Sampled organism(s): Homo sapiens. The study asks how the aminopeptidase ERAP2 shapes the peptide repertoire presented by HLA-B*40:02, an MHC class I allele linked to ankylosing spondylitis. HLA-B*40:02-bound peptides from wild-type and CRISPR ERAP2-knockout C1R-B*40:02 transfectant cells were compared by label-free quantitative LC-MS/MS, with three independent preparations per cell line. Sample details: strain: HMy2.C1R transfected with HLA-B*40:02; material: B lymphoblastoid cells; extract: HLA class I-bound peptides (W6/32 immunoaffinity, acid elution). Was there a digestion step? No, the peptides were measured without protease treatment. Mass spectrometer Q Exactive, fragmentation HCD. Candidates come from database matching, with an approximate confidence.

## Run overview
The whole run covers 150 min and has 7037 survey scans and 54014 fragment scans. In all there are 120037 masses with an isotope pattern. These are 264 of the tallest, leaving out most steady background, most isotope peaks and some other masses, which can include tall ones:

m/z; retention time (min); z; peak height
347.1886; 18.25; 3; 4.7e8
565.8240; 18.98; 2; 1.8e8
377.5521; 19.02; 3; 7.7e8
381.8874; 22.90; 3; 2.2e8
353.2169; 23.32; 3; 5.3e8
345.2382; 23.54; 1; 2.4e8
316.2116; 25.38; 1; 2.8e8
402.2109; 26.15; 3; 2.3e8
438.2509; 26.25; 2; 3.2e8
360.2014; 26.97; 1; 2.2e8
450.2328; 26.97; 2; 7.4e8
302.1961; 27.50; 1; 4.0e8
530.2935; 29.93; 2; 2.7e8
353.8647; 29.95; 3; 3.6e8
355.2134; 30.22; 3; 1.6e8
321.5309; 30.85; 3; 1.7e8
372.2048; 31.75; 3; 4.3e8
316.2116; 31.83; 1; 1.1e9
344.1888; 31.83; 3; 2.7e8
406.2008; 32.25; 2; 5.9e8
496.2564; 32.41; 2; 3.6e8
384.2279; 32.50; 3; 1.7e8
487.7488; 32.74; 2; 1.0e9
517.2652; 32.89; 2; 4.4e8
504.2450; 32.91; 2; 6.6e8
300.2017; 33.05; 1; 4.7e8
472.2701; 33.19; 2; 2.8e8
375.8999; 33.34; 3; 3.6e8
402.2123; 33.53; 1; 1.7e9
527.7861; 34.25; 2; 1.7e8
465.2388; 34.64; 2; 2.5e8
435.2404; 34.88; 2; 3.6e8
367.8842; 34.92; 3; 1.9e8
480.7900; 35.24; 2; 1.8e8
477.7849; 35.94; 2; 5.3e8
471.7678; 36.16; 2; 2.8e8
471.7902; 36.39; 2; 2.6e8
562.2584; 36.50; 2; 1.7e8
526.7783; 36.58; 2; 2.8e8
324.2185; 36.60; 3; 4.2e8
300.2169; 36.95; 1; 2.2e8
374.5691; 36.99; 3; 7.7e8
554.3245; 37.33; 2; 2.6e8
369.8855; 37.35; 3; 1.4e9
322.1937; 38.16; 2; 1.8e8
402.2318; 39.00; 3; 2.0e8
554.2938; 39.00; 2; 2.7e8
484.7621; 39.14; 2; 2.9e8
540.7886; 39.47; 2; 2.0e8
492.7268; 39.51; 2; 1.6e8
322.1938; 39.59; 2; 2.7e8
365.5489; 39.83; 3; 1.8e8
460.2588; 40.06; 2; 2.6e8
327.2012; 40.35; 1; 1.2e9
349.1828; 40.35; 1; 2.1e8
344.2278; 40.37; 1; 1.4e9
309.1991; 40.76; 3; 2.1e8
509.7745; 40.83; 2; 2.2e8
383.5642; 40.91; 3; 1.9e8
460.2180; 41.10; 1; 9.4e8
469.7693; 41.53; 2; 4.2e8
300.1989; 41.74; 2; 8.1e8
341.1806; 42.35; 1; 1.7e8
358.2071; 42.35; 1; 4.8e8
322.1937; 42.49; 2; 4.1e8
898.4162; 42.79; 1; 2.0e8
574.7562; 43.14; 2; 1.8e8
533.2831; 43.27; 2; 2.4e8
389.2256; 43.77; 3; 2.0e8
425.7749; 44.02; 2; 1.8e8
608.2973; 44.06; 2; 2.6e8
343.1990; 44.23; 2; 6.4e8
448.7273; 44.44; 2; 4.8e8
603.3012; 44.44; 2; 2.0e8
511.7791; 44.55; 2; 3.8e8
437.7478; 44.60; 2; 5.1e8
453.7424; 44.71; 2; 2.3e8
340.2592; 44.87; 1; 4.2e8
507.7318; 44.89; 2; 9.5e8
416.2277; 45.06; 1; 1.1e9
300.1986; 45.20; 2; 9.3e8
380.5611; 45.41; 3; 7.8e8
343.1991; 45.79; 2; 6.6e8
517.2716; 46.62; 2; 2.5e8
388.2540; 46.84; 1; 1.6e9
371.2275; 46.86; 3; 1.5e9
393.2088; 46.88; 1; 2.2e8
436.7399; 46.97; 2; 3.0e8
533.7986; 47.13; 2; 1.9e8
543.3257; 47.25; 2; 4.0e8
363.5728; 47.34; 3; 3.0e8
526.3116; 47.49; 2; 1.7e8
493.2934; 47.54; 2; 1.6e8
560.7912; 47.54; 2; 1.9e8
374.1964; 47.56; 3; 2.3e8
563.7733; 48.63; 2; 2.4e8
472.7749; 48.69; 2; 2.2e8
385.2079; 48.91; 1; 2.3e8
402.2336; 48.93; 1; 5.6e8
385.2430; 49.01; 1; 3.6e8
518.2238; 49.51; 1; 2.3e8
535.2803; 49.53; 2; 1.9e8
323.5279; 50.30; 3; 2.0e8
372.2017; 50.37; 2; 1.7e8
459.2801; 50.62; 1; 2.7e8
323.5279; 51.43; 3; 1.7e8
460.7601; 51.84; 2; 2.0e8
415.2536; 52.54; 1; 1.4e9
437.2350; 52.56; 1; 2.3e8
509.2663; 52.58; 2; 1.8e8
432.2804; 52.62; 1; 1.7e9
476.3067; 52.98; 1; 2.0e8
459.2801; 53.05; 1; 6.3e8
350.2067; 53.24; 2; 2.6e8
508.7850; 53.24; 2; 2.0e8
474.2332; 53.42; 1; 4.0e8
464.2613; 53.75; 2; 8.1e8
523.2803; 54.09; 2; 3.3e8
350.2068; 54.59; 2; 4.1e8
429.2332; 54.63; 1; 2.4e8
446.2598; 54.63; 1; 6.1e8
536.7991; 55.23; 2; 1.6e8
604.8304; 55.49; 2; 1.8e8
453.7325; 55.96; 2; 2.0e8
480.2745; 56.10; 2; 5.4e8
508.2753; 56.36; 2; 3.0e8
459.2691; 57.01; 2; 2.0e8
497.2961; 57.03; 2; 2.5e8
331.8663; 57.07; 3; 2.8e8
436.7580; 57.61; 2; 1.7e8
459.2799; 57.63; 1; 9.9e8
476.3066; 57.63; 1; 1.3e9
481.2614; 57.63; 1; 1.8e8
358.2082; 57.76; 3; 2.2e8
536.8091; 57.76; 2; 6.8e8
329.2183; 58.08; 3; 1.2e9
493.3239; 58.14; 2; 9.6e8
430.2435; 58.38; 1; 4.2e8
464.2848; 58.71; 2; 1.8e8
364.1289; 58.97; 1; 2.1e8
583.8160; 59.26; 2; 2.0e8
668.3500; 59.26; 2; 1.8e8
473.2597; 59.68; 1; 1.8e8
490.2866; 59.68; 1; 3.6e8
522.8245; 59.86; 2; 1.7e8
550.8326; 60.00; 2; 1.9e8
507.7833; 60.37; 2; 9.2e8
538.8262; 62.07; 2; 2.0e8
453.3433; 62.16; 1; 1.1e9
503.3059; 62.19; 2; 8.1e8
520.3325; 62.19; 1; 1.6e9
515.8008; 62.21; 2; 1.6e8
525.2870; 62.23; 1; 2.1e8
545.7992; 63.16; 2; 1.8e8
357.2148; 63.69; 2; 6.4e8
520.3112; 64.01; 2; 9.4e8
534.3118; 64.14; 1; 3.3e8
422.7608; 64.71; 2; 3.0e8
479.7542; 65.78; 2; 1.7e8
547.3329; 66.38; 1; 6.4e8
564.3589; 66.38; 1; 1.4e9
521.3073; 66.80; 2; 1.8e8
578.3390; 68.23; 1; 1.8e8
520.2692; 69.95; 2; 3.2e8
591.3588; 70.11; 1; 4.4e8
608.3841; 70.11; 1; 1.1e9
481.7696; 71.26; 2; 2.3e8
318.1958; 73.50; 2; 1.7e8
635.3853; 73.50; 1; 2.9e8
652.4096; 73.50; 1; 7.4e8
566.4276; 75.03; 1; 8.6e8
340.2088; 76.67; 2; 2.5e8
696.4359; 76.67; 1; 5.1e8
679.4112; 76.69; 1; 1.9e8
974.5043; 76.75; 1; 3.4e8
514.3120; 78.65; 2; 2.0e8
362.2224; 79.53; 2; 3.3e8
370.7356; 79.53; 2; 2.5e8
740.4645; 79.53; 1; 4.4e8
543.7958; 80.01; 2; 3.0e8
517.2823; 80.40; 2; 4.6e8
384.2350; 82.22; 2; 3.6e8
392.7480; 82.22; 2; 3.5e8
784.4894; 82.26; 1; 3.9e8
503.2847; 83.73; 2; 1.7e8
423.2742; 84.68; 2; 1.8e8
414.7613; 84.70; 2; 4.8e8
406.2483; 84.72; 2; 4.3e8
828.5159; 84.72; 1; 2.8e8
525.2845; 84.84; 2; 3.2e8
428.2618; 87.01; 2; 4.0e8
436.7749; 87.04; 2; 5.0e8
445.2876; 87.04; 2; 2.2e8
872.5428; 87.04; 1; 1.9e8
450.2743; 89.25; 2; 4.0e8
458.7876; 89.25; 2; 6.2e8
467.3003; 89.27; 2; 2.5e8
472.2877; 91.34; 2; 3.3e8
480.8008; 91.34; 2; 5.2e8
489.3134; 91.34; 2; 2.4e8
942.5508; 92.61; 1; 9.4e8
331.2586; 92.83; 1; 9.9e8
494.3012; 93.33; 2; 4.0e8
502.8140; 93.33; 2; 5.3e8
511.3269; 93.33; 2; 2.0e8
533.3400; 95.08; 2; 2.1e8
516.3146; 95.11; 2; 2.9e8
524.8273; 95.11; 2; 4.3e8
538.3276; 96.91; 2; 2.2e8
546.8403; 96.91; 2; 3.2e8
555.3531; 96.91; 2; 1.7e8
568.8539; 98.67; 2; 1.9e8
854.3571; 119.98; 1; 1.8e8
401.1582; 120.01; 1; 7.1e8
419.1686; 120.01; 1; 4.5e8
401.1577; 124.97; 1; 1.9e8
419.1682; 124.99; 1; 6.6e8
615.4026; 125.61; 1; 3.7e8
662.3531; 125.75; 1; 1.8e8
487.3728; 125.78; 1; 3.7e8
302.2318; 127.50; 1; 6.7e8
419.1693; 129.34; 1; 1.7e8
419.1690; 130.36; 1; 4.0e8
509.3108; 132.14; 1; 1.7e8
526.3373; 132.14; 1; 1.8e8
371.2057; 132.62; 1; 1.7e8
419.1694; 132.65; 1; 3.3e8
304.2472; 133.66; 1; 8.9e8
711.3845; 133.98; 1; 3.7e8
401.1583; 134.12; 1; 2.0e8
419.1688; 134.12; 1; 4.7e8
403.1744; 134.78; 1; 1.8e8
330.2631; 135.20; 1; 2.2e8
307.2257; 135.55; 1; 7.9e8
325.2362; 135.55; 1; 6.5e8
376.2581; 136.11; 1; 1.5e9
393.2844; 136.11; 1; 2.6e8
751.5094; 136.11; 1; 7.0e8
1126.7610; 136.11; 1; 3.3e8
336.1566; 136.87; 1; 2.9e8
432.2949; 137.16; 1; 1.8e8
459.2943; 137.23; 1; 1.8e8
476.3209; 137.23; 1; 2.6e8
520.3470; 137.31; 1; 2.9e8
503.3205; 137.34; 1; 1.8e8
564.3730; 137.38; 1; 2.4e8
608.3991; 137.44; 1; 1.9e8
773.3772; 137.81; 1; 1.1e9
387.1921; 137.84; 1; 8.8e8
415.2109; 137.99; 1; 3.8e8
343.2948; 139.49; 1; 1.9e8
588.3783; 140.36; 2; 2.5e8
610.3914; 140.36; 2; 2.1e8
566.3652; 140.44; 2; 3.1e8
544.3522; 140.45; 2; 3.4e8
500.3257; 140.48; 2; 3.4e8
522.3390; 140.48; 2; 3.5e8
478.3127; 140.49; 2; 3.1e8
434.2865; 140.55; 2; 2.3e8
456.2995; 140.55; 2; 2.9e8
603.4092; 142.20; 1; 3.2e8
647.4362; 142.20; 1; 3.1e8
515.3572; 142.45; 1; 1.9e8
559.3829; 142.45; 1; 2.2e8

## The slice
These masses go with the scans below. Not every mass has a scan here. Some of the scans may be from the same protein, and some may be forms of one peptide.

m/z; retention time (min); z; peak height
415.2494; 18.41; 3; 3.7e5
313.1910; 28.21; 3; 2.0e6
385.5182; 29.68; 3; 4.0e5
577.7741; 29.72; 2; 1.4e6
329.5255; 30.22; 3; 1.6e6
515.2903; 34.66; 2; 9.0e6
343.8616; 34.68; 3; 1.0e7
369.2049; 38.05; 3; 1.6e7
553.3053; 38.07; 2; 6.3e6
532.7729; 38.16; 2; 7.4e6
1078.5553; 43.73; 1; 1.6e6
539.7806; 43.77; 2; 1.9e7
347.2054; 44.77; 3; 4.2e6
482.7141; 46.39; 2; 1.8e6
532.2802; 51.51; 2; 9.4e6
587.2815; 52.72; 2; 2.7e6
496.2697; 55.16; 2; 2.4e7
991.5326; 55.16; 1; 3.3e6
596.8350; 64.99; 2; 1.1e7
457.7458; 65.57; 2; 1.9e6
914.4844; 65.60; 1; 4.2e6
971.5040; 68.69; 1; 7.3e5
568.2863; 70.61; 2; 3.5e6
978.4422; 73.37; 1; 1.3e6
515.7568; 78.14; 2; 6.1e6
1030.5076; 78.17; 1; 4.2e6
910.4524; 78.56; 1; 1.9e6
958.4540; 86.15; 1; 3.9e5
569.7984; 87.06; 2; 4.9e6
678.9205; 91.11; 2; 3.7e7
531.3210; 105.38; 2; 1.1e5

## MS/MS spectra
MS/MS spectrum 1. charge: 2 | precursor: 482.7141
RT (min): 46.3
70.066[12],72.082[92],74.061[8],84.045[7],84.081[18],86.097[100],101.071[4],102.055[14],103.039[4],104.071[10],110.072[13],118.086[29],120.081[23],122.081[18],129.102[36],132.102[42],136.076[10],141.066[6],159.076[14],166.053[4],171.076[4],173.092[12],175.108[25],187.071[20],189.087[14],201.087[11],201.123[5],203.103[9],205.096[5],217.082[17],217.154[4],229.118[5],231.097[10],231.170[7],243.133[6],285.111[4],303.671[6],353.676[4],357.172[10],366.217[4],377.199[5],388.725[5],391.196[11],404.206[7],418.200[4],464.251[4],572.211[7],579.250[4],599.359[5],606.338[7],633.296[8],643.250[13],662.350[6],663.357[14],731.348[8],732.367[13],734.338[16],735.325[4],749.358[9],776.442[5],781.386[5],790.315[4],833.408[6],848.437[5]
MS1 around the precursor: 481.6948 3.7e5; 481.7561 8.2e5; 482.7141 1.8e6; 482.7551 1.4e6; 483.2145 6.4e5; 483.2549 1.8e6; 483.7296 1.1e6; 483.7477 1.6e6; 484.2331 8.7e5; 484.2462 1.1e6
Explained peaks:
72.082: immonium V
84.045: immonium E-H2O
102.055: immonium E
110.072: immonium H
118.086: y1
120.081: immonium F
175.108: y2
189.087: a2
217.082: b2
464.251: y5
572.211: b5
579.250: b6-CH4SO
643.250: b6
790.315: b7
Interpretation: SEHM(ox)AAFGV
Probability correct: 0.99

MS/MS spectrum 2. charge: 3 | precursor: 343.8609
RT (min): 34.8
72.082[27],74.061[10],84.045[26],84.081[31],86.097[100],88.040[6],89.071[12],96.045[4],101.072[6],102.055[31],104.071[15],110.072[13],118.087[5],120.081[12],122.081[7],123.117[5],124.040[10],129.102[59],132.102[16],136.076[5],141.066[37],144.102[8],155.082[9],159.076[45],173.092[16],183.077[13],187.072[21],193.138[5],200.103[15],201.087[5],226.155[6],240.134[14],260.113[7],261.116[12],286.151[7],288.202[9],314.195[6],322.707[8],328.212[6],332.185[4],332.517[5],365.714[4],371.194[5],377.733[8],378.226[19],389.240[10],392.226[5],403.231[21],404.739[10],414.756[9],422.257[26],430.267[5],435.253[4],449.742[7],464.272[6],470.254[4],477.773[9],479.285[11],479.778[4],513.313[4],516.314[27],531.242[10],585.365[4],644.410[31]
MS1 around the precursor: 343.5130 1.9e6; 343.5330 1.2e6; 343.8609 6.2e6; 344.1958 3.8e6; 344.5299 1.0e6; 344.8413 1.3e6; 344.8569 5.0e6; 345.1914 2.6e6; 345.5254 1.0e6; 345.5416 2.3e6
Explained peaks:
84.045: immonium E-H2O
84.081: immonium K-NH3
86.097: immonium L/I
88.040: immonium D
101.072: immonium Q
102.055: immonium E
132.102: y1
159.076: a2
187.072: b2
288.202: y2
314.195: y5-NH3²⁺
322.707: y5²⁺
377.733: y6-H2O²⁺
378.226: y6-NH3²⁺
403.231: y3
422.257: y7²⁺
449.742: b8²⁺
477.773: y8-H2O²⁺
513.313: internal-KIDR
516.314: y4
644.410: y5
Interpretation: GEAQKIDRL
Probability correct: 0.85
Also possible: AQGEKIRDL, probability 0.10
The evidence is split between these peptides.

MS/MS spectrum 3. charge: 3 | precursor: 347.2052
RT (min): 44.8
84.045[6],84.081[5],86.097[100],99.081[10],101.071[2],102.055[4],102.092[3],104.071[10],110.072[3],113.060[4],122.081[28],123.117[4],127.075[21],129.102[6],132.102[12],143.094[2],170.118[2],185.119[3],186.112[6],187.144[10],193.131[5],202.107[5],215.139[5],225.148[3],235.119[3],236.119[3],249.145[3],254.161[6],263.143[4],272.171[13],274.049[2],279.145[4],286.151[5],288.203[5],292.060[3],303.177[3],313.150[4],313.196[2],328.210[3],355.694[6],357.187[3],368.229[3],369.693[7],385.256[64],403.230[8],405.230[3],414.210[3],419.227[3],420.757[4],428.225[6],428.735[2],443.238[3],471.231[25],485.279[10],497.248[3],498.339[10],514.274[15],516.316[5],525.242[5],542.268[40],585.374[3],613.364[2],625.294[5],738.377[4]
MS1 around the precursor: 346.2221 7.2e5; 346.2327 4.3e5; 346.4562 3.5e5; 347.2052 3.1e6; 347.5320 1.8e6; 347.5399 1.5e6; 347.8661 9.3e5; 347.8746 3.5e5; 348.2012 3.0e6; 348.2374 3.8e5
Explained peaks:
84.045: immonium E-H2O
86.097: immonium L/I
101.071: immonium Q
102.055: immonium E
132.102: y1
193.131: y3²⁺
236.119: b4²⁺
254.161: internal-PR
286.151: b2
288.203: y2
368.229: y3-NH3
385.256: y3
414.210: b3
443.238: a4
471.231: b4
498.339: y4
514.274: a5
525.242: b5-NH3
542.268: b5
Interpretation: REQGAIPRL
Probability correct: 0.99

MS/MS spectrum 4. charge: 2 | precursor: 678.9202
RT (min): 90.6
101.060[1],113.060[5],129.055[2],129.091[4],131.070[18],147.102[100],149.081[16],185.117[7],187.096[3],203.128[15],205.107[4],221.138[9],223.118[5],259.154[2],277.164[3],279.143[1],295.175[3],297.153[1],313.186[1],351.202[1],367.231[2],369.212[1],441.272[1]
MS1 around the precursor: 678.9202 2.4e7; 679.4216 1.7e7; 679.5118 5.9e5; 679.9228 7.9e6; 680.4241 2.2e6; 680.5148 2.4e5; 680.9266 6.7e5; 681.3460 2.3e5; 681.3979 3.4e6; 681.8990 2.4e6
Explained peaks: none made
Interpretation: no reliable match

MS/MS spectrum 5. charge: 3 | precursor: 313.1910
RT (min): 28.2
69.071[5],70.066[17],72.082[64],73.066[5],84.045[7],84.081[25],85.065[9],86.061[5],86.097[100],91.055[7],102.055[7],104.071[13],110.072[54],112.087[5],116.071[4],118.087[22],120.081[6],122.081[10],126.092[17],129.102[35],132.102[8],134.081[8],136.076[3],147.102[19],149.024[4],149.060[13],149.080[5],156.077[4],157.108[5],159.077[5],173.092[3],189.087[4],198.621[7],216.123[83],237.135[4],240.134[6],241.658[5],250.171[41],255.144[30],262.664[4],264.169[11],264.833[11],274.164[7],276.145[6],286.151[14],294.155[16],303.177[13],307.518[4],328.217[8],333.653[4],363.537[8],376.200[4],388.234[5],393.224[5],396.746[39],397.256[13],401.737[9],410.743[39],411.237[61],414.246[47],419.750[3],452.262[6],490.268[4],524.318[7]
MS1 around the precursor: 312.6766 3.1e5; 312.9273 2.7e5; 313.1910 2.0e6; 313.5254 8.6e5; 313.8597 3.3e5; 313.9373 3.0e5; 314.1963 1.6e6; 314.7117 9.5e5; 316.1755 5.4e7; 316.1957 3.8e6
Explained peaks:
72.082: immonium V
84.045: immonium E-H2O
84.081: immonium K-NH3
86.097: immonium L/I
102.055: immonium E
110.072: immonium H
112.087: immonium R-NH3
118.087: y1
198.621: b3-H2O²⁺
237.135: y2-H2O
255.144: y2
262.664: y5²⁺
264.169: b4²⁺
286.151: b2
294.155: internal-GVH
307.518: precursor-NH3³⁺
393.224: y4-H2O
401.737: b7-H2O²⁺
410.743: b7²⁺
411.237: y4
414.246: b3
524.318: y5
Interpretation: REKIGVHV
Probability correct: 0.99

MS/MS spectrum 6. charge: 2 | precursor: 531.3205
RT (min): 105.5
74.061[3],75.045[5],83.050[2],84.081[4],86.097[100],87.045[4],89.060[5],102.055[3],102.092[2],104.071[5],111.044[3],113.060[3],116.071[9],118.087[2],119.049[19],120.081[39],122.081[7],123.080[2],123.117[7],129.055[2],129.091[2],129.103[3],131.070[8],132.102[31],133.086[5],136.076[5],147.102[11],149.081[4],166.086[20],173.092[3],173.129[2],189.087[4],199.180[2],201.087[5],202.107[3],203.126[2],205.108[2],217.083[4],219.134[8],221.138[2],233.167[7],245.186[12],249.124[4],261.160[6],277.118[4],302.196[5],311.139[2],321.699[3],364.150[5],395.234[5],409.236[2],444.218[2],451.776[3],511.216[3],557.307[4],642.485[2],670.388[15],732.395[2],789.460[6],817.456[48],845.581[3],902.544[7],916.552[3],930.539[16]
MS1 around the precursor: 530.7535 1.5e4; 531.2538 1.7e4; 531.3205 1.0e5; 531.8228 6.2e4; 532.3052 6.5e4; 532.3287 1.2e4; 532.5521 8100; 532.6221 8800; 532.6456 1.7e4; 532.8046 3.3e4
Explained peaks:
86.097: immonium L/I
102.055: immonium E
120.081: immonium F
132.102: y1
173.092: internal-EA-CO
189.087: a2
201.087: internal-EA
217.083: b2
245.186: y2
261.160: internal-LF
409.236: b7²⁺
444.218: b4
557.307: b5
670.388: b6
789.460: a7
817.456: b7
902.544: a8
930.539: b8
Interpretation: SEARILFLL
Probability correct: 0.90

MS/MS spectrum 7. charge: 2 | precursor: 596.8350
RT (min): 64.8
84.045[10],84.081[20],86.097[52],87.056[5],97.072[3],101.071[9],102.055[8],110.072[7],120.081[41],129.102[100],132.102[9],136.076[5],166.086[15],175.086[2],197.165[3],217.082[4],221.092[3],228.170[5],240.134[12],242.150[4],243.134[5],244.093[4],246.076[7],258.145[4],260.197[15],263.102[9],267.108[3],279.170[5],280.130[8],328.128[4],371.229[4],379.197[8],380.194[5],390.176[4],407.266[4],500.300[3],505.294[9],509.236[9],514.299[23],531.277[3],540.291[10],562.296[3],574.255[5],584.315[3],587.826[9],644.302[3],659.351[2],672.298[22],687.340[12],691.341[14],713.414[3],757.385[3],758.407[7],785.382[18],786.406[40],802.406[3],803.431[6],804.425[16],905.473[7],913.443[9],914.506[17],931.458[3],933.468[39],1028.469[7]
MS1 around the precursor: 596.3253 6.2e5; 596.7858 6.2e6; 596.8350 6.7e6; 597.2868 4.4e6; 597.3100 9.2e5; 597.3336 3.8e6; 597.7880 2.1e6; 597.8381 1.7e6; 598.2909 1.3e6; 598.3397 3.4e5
Explained peaks:
84.045: immonium E-H2O
84.081: immonium K-NH3
86.097: immonium L/I
102.055: immonium E
132.102: y1
136.076: immonium Y
260.197: y2
371.229: y3-H2O
562.296: b4
587.826: precursor-H2O²⁺
691.341: b5
804.425: b6
905.473: a7
933.468: b7
Interpretation: REIYELEKL
Probability correct: 0.90
Further peaks fit a co-eluting peptide: LEHEYIQNF, 2+, precursor 596.79. Ions: y1 166.086, b2 243.134, y2 280.130, b3 380.194, b4 509.236, b5 672.298, b6 785.382, b7 913.443

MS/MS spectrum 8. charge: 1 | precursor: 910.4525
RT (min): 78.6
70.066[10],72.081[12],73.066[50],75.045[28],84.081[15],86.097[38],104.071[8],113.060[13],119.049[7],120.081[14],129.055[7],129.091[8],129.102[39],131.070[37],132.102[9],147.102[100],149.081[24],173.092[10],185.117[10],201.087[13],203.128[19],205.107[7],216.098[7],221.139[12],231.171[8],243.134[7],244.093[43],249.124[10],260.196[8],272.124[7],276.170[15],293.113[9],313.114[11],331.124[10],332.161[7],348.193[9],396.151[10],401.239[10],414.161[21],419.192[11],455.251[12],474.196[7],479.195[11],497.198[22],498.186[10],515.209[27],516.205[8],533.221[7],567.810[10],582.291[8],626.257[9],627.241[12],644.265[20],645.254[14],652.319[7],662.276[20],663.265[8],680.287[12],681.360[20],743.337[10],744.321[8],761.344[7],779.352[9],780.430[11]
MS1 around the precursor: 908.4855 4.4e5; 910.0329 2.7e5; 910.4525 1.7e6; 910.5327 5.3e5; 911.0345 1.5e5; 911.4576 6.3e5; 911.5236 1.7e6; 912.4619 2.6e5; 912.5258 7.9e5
Explained peaks:
72.081: immonium V
86.097: immonium L/I
120.081: immonium F
132.102: y1
216.098: a2
231.171: y2
244.093: b2
331.124: b3
348.193: internal-TFV
414.161: b4-H2O
515.209: b5-H2O
533.221: b5
662.276: b6-H2O
663.265: b6-NH3
680.287: b6
761.344: b7-H2O
779.352: b7
Interpretation: NESTTFVL
Probability correct: 0.98

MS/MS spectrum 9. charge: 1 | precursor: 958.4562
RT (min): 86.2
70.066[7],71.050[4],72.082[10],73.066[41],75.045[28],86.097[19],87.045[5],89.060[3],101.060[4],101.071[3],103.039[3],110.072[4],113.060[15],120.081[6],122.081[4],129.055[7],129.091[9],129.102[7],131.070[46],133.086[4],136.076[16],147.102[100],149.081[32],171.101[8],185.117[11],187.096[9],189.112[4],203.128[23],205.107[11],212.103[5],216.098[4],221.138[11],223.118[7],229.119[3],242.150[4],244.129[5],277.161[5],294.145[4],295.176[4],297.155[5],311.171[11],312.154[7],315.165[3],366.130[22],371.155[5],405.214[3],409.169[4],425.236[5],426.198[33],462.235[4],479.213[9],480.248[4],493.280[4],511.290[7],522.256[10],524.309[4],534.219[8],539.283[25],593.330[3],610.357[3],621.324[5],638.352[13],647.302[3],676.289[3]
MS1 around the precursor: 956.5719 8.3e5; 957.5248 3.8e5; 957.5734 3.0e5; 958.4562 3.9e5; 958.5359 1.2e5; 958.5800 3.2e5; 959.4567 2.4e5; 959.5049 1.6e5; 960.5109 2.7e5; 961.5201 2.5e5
Explained peaks:
72.082: immonium V
86.097: immonium L/I
101.071: immonium Q
120.081: immonium F
136.076: immonium Y
366.130: b3
462.235: y4-H2O
479.213: b4
480.248: y4
593.330: y5
676.289: b6-H2O
Interpretation: SDYIQSVF
Probability correct: 0.65

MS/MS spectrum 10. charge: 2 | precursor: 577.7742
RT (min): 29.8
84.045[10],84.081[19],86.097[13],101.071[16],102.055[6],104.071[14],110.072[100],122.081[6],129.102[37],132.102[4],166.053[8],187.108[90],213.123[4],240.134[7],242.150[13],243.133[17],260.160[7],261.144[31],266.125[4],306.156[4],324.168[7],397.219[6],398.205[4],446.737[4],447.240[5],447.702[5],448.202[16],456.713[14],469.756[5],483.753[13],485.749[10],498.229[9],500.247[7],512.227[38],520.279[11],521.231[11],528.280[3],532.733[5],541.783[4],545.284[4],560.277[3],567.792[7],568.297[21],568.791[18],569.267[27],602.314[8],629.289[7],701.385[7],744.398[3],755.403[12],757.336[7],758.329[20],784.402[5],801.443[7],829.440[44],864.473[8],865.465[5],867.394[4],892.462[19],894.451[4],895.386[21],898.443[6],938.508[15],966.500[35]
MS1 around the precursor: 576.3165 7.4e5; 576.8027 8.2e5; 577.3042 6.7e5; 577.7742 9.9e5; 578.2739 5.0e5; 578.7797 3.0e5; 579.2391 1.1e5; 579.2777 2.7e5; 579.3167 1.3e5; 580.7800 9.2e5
Explained peaks:
84.045: immonium E-H2O
84.081: immonium K-NH3
86.097: immonium L/I
101.071: immonium Q
102.055: immonium E
110.072: immonium H
132.102: y1
240.134: b2-H2O
242.150: y2-H2O
243.133: y2-NH3
260.160: y2
397.219: y3
448.202: b7²⁺
512.227: b8²⁺
569.267: precursor-NH3²⁺
629.289: b5
758.329: b6
867.394: a7
895.386: b7
Interpretation: KEENQEHQL
Probability correct: 0.99

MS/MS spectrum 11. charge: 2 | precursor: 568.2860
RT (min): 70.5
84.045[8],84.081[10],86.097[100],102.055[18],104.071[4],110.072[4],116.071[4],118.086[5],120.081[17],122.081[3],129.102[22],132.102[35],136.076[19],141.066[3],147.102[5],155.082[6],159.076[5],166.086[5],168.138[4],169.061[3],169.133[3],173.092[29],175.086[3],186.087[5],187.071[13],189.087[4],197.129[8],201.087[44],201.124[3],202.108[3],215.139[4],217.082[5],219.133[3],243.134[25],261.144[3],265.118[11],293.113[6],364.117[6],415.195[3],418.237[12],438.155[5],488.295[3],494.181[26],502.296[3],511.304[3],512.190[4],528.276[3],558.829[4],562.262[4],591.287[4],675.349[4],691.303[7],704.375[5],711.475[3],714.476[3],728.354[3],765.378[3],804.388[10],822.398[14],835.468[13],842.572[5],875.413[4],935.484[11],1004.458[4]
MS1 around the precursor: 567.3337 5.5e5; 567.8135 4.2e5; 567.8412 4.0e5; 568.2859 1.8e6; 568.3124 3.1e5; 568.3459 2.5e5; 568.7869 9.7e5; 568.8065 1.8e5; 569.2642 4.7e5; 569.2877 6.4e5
Explained peaks:
84.045: immonium E-H2O
84.081: immonium K-NH3
86.097: immonium L/I
102.055: immonium E
120.081: immonium F
132.102: y1
173.092: a2
201.087: b2
243.134: y2-H2O
261.144: y2
415.195: internal-GNKD
728.354: b7
765.378: y6
804.388: y7-H2O
822.398: y7
935.484: y8
1004.458: b9
Interpretation: AEIGNKDFEL
Probability correct: 0.99

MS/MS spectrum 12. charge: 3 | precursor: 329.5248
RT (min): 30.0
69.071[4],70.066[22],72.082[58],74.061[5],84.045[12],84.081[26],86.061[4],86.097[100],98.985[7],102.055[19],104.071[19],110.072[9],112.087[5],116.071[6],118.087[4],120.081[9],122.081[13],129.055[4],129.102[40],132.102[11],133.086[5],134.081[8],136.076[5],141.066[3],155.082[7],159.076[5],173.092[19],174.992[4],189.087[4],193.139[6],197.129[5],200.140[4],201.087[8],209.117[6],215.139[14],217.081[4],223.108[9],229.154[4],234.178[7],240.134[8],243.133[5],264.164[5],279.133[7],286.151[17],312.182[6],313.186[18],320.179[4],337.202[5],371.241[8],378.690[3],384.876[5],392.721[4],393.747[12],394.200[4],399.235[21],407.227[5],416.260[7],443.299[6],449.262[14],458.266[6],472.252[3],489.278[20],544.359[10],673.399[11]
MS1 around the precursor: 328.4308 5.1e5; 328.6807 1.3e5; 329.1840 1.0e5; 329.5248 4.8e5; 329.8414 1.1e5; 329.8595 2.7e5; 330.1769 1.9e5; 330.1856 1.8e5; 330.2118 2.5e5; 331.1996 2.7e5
Explained peaks:
84.045: immonium E-H2O
84.081: immonium K-NH3
86.097: immonium L/I
102.055: immonium E
112.087: immonium R-NH3
132.102: y1
173.092: a2
201.087: b2
264.164: y4-NH3²⁺
337.202: y5²⁺
393.747: y6²⁺
399.235: y3-NH3
416.260: y3
449.262: y7-H2O²⁺
458.266: y7²⁺
544.359: y4
673.399: y5
Interpretation: AEIEKQRL
Probability correct: 0.99

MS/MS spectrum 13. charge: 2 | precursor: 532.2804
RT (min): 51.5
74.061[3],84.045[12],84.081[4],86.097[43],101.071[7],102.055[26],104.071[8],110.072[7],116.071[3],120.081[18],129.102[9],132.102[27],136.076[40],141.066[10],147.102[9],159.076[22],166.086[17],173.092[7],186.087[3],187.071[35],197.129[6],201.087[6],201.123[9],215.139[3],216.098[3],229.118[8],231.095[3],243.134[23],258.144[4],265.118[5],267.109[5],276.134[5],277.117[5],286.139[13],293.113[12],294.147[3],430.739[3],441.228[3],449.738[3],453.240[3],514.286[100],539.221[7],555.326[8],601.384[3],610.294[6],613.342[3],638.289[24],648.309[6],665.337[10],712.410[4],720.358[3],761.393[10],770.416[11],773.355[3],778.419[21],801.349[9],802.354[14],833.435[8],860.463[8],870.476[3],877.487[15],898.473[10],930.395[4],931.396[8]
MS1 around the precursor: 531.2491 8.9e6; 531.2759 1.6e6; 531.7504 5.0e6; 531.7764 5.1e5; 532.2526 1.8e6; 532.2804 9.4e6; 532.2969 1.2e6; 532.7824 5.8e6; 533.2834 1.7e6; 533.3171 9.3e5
Explained peaks:
74.061: immonium T
84.045: immonium E-H2O
86.097: immonium L/I
101.071: immonium Q
102.055: immonium E
120.081: immonium F
159.076: a2
166.086: y1
187.071: b2
258.144: a3
276.134: y2-H2O
277.117: y2-NH3
286.139: b3
294.147: y2
430.739: y7-NH3²⁺
441.228: b8-NH3²⁺
449.738: b8²⁺
555.326: b5
648.309: y5-NH3
665.337: y5
761.393: y6-NH3
770.416: b7
778.419: y6
860.463: y7-NH3
870.476: a8
877.487: y7
898.473: b8
Interpretation: GEVLRTNQF
Probability correct: 0.99
Further peaks fit a co-eluting peptide: HEQSGVYEL, 2+, precursor 531.25. Ions: y1 132.102, b2 267.109, b5 539.221, b6 638.289, b7 801.349, b8 930.395

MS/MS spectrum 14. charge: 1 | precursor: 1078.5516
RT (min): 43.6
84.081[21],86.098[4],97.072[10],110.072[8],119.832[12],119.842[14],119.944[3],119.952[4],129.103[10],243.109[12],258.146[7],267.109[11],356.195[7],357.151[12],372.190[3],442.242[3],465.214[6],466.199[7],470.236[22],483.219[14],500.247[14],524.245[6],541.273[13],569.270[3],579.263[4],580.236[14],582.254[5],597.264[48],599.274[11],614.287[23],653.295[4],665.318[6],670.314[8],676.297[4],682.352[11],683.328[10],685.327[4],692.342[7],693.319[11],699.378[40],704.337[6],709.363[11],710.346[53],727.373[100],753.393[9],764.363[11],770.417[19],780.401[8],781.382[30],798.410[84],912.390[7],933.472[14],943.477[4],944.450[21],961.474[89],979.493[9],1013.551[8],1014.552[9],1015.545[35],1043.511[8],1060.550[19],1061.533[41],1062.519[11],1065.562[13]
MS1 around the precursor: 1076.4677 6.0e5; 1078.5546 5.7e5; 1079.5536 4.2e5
Explained peaks:
84.081: immonium K-NH3
86.098: immonium L/I
243.109: internal-NQ
258.146: b2
356.195: internal-QNI
357.151: internal-NQN
372.190: b3
470.236: internal-NQNI
483.219: b4-NH3
500.247: b4
597.264: b5-NH3
614.287: b5
699.378: a6
709.363: b6-H2O
710.346: b6-NH3
727.373: b6
770.417: a7
780.401: b7-H2O
781.382: b7-NH3
798.410: b7
944.450: b8-NH3
961.474: b8
1060.550: precursor-H2O
1061.533: precursor-NH3
Interpretation: KENQNIAYV
Probability correct: 0.99

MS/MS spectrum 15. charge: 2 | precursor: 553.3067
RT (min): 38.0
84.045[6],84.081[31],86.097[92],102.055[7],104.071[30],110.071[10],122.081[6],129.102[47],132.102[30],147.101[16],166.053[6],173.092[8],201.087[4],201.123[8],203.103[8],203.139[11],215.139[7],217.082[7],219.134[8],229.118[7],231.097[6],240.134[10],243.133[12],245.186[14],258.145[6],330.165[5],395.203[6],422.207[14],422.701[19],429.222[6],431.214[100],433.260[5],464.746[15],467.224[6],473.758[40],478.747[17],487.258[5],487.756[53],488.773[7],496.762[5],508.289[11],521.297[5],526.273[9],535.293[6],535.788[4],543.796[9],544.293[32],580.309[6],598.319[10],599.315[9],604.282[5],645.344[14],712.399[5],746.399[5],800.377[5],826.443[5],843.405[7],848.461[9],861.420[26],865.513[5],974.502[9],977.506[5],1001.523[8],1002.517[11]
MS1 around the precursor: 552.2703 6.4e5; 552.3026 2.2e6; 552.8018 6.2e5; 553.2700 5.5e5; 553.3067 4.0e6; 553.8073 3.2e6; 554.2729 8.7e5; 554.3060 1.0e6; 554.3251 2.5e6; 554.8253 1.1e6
Explained peaks:
84.045: immonium E-H2O
84.081: immonium K-NH3
86.097: immonium L/I
102.055: immonium E
110.071: immonium H
132.102: y1
201.123: internal-DI-CO
217.082: internal-TD
229.118: internal-DI
240.134: b2-H2O
245.186: y2
258.145: b2
330.165: internal-TDI
395.203: b3
422.207: b7-H2O²⁺
422.701: b7-NH3²⁺
431.214: b7²⁺
467.224: internal-LHTD
478.747: b8-H2O²⁺
487.756: b8²⁺
508.289: b4
544.293: precursor-H2O²⁺
580.309: y5-H2O
598.319: y5
645.344: b5
746.399: b6
843.405: b7-H2O
848.461: y7
861.420: b7
974.502: b8
977.506: y8
Interpretation: KEHLHTDIL
Probability correct: 0.90

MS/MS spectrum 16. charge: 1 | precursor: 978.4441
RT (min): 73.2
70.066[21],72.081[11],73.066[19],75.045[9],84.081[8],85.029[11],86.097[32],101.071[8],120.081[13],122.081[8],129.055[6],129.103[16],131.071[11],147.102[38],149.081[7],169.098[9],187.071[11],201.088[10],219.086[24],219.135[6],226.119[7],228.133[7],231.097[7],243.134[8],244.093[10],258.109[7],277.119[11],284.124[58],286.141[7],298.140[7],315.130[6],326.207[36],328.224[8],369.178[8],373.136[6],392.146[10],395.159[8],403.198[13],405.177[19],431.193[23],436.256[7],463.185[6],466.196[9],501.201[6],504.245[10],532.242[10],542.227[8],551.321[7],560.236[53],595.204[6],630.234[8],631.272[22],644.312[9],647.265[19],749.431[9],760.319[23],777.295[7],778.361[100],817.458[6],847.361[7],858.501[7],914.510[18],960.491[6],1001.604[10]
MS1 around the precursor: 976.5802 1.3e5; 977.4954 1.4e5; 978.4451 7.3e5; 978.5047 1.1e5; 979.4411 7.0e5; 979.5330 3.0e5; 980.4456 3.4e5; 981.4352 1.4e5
Explained peaks:
70.066: immonium P
86.097: immonium L/I
120.081: immonium F
201.088: b2
219.135: y2
284.124: internal-PAD
298.140: b3
369.178: b4
392.146: internal-DFE
431.193: internal-PADF
463.185: internal-ADFE
466.196: b5-H2O
560.236: internal-PADFE
631.272: b6
647.265: internal-PADFES
760.319: b7
778.361: y7
847.361: b8
Interpretation: AEPADFESL
Probability correct: 0.99

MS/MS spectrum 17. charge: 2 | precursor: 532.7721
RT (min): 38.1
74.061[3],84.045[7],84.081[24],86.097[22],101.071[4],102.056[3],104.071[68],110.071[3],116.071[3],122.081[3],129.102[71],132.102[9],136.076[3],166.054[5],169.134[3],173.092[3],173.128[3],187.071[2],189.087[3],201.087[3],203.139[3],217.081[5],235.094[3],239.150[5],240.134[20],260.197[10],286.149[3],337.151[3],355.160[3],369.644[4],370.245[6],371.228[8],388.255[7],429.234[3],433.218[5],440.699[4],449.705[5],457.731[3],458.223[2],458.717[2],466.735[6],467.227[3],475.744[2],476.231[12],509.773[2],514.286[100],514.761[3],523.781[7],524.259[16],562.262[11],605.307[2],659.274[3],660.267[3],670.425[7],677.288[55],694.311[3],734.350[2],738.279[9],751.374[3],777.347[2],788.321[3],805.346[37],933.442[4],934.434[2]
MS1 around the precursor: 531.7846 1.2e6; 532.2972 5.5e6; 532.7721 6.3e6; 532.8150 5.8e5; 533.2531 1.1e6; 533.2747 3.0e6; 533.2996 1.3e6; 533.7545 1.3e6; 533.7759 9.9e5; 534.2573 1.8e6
Explained peaks:
84.045: immonium E-H2O
84.081: immonium K-NH3
86.097: immonium L/I
101.071: immonium Q
102.056: immonium E
132.102: y1
260.197: y2
286.149: b2
370.245: y3-H2O
371.228: y3-NH3
388.255: y3
433.218: b3
458.223: b7-H2O²⁺
467.227: b7²⁺
524.259: precursor-NH3²⁺
562.262: b4
659.274: b5-H2O
660.267: b5-NH3
677.288: b5
777.347: a6
788.321: b6-NH3
805.346: b6
933.442: b7
Interpretation: REFEDQKL
Probability correct: 0.99

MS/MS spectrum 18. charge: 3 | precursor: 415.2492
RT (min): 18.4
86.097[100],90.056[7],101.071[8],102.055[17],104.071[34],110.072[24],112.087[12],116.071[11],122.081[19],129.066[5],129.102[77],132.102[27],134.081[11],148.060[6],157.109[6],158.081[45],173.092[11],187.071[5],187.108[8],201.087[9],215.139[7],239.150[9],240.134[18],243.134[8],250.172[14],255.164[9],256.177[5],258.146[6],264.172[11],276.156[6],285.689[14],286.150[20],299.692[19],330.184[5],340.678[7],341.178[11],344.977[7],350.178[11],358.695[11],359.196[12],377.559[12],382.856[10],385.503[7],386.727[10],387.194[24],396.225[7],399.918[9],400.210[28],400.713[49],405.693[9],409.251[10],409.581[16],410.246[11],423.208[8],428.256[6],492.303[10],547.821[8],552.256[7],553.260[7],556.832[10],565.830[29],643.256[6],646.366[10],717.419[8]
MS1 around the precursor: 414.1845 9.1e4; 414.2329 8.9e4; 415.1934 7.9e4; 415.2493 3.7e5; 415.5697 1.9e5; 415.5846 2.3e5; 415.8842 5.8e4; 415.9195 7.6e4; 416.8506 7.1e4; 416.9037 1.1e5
Explained peaks:
86.097: immonium L/I
102.055: immonium E
112.087: immonium R-NH3
132.102: y1
243.134: y2-H2O
255.164: b4-H2O²⁺
264.172: b4²⁺
286.150: b2
299.692: b5²⁺
409.251: precursor-H2O³⁺
409.581: precursor-NH3³⁺
428.256: b7²⁺
492.303: b8²⁺
547.821: b9-H2O²⁺
556.832: b9²⁺
646.366: y5
717.419: y6
Interpretation: REKLAEKKEL
Probability correct: 0.95

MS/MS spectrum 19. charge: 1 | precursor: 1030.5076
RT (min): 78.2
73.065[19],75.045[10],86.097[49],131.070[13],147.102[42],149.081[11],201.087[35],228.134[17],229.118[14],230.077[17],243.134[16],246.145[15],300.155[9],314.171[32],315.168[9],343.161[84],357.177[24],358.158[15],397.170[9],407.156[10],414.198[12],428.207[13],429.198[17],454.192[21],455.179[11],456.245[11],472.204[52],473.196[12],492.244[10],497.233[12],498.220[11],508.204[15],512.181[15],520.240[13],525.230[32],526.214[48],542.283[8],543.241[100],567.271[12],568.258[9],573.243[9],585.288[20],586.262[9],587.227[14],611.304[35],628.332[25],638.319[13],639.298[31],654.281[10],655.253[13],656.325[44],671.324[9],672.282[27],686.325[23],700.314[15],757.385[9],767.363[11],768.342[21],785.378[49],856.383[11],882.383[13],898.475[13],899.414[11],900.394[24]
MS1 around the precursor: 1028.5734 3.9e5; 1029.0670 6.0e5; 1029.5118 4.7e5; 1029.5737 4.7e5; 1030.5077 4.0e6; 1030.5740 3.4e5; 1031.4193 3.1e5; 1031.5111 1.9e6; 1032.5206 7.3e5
Explained peaks:
86.097: immonium L/I
201.087: b2
228.134: y2-H2O
229.118: internal-DL
230.077: internal-ND
243.134: internal-EI
246.145: y2
314.171: b3
343.161: internal-IND
357.177: y3-H2O
358.158: internal-DLE
456.245: internal-INDL
472.204: internal-EIND
525.230: b5-H2O
526.214: b5-NH3
543.241: b5
585.288: y5-H2O
628.332: a6
638.319: b6-H2O
639.298: b6-NH3
656.325: b6
700.314: y6-NH3
767.363: b7-H2O
768.342: b7-NH3
882.383: b8-NH3
899.414: b8
Interpretation: AEINDLENL
Probability correct: 0.95

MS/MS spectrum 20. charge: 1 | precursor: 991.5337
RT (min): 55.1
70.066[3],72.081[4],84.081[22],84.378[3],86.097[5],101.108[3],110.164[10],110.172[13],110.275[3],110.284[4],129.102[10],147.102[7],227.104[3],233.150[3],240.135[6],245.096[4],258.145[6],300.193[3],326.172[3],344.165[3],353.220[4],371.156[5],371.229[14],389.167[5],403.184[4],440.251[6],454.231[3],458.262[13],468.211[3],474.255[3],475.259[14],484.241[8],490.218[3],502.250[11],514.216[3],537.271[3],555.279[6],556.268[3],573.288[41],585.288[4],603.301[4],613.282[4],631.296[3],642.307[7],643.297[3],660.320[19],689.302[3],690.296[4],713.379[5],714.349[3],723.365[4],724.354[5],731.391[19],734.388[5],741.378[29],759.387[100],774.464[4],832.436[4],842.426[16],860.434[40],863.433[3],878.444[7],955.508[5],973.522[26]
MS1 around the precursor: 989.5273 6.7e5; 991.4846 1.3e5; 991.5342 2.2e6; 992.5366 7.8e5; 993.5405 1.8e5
Explained peaks:
72.081: immonium V
84.081: immonium K-NH3
86.097: immonium L/I
101.108: a1
233.150: y2
258.145: b2
371.229: b3
389.167: internal-SDSV
403.184: internal-LSDS
440.251: b4-H2O
458.262: b4
555.279: b5-H2O
573.288: b5
603.301: y6-H2O
642.307: b6-H2O
643.297: b6-NH3
660.320: b6
731.391: a7
734.388: y7
741.378: b7-H2O
759.387: b7
832.436: a8
842.426: b8-H2O
860.434: b8
863.433: y8
973.522: precursor-H2O
Interpretation: KELSDSVTL
Probability correct: 0.99

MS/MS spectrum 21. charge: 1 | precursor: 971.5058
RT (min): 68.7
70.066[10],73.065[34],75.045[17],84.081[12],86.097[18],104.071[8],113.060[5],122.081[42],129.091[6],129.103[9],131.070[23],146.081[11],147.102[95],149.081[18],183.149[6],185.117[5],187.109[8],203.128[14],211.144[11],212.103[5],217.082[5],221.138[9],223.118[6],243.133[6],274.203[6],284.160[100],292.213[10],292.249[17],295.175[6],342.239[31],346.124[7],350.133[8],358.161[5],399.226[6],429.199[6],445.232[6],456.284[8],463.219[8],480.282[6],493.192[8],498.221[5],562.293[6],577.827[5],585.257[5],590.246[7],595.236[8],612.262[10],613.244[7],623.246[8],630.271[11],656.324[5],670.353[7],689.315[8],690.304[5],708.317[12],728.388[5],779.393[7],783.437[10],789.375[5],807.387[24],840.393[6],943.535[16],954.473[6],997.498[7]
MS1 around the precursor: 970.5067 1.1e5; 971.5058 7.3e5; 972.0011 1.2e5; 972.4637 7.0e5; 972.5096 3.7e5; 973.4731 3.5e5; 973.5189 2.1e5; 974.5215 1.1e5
Explained peaks:
70.066: immonium P
86.097: immonium L/I
243.133: b2
342.239: y3
358.161: b3
429.199: b4
456.284: y4
498.221: b5-H2O
612.262: b6-H2O
613.244: b6-NH3
630.271: b6
954.473: precursor-NH3
Interpretation: IEDASNPLL
Probability correct: 0.99
Further peaks fit a co-eluting peptide: SEEFPVPPA, 1+, precursor 972.47. Ions: y2 187.109, b2 217.082, y3 284.160, b3 346.124, y5 480.282, b4 493.192, b5 590.246, b6 689.315

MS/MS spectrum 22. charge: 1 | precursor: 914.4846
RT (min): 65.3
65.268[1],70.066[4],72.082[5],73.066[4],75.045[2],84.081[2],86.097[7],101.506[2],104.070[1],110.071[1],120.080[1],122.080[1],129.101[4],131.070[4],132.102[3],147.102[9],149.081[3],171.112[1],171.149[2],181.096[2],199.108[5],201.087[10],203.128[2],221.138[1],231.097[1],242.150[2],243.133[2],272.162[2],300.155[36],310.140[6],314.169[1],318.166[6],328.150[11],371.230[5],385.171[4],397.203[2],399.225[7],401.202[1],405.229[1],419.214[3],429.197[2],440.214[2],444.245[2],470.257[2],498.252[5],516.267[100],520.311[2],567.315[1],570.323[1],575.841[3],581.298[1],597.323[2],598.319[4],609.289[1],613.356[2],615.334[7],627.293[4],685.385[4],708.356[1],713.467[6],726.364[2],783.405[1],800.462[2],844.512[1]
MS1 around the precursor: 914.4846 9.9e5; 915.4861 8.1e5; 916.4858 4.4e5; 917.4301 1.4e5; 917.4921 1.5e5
Explained peaks:
70.066: immonium P
72.082: immonium V
86.097: immonium L/I
132.102: y1
171.112: y2-H2O
181.096: internal-PT-H2O
199.108: internal-PT
201.087: b2
231.097: internal-TE
272.162: a3
300.155: b3
310.140: internal-PTE-H2O
318.166: y3
328.150: internal-PTE
371.230: a4
385.171: internal-PTEG
399.225: b4
401.202: y4-H2O
419.214: y4
498.252: y5-H2O
516.267: y5
597.323: b6
615.334: y6
708.356: b7-H2O
726.364: b7
Interpretation: AEVVPTEGL
Probability correct: 0.99

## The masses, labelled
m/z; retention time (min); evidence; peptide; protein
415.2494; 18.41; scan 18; REKLAEKKEL; IKBKG
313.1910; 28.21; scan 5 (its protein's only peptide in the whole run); REKIGVHV; USP44 (or a close relative) (rests on one peptide)
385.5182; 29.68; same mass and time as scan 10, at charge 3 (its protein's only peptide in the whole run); KEENQEHQL; DKKL1 (rests on one peptide)
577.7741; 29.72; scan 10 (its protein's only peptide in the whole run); KEENQEHQL; DKKL1 (rests on one peptide)
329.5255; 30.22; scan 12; AEIEKQRL; ARFGEF2
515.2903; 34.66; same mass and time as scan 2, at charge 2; GEAQKIDRL; ARFGEF2 (or a close relative)
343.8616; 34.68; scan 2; GEAQKIDRL; ARFGEF2 (or a close relative)
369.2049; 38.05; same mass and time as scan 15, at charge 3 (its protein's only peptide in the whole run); KEHLHTDIL; MBD4 (rests on one peptide)
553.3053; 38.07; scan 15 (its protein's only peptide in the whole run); KEHLHTDIL; MBD4 (rests on one peptide)
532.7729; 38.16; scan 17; REFEDQKL; METTL6
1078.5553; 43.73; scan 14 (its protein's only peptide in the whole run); KENQNIAYV; WDR76 (rests on one peptide)
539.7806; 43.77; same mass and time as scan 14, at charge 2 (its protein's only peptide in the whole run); KENQNIAYV; WDR76 (rests on one peptide)
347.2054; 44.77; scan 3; REQGAIPRL; CTNNB1
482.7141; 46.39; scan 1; SEHM(ox)AAFGV; STT3A
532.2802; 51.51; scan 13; GEVLRTNQF; ERGIC3
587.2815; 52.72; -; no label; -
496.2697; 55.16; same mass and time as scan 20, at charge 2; KELSDSVTL; NUP155
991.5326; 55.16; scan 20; KELSDSVTL; NUP155
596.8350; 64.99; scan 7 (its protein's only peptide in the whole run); REIYELEKL; MALSU1 (rests on one peptide)
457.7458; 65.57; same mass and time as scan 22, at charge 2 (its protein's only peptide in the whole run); AEVVPTEGL; CNST (rests on one peptide)
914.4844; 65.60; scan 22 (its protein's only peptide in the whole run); AEVVPTEGL; CNST (rests on one peptide)
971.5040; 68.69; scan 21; IEDASNPLL; MAPKAPK2
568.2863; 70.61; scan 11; AEIGNKDFEL; STT3A
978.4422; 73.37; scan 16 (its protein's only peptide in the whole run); AEPADFESL; DDX20 (rests on one peptide)
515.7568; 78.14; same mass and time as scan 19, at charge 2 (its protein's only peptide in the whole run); AEINDLENL; MAP2K7 (rests on one peptide)
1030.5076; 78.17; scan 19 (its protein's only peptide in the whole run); AEINDLENL; MAP2K7 (rests on one peptide)
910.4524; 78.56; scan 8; NESTTFVL; DNTTIP1
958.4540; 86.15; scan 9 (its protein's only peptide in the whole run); SDYIQSVF (uncertain); TET3, if the peptide is right (rests on one peptide)
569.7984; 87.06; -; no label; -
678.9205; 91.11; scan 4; no label; -
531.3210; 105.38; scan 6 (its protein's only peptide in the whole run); SEARILFLL; PEX16 (rests on one peptide)

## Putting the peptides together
- Scans 1 and 11: 2 peptides of Dolichyl-diphosphooligosaccharide--protein glycosyltransferase subunit STT3A (STT3A, P46977). These scans cover residues 265-273 and 666-675 of its 705 residues.
- Scans 2 and 12: 2 peptides of Brefeldin A-inhibited guanine nucleotide-exchange protein 2 (ARFGEF2, Q9Y6D5). These scans cover residues 45-52 and 737-745 of its 1785 residues. 1 of the peptides could also come from a close relative.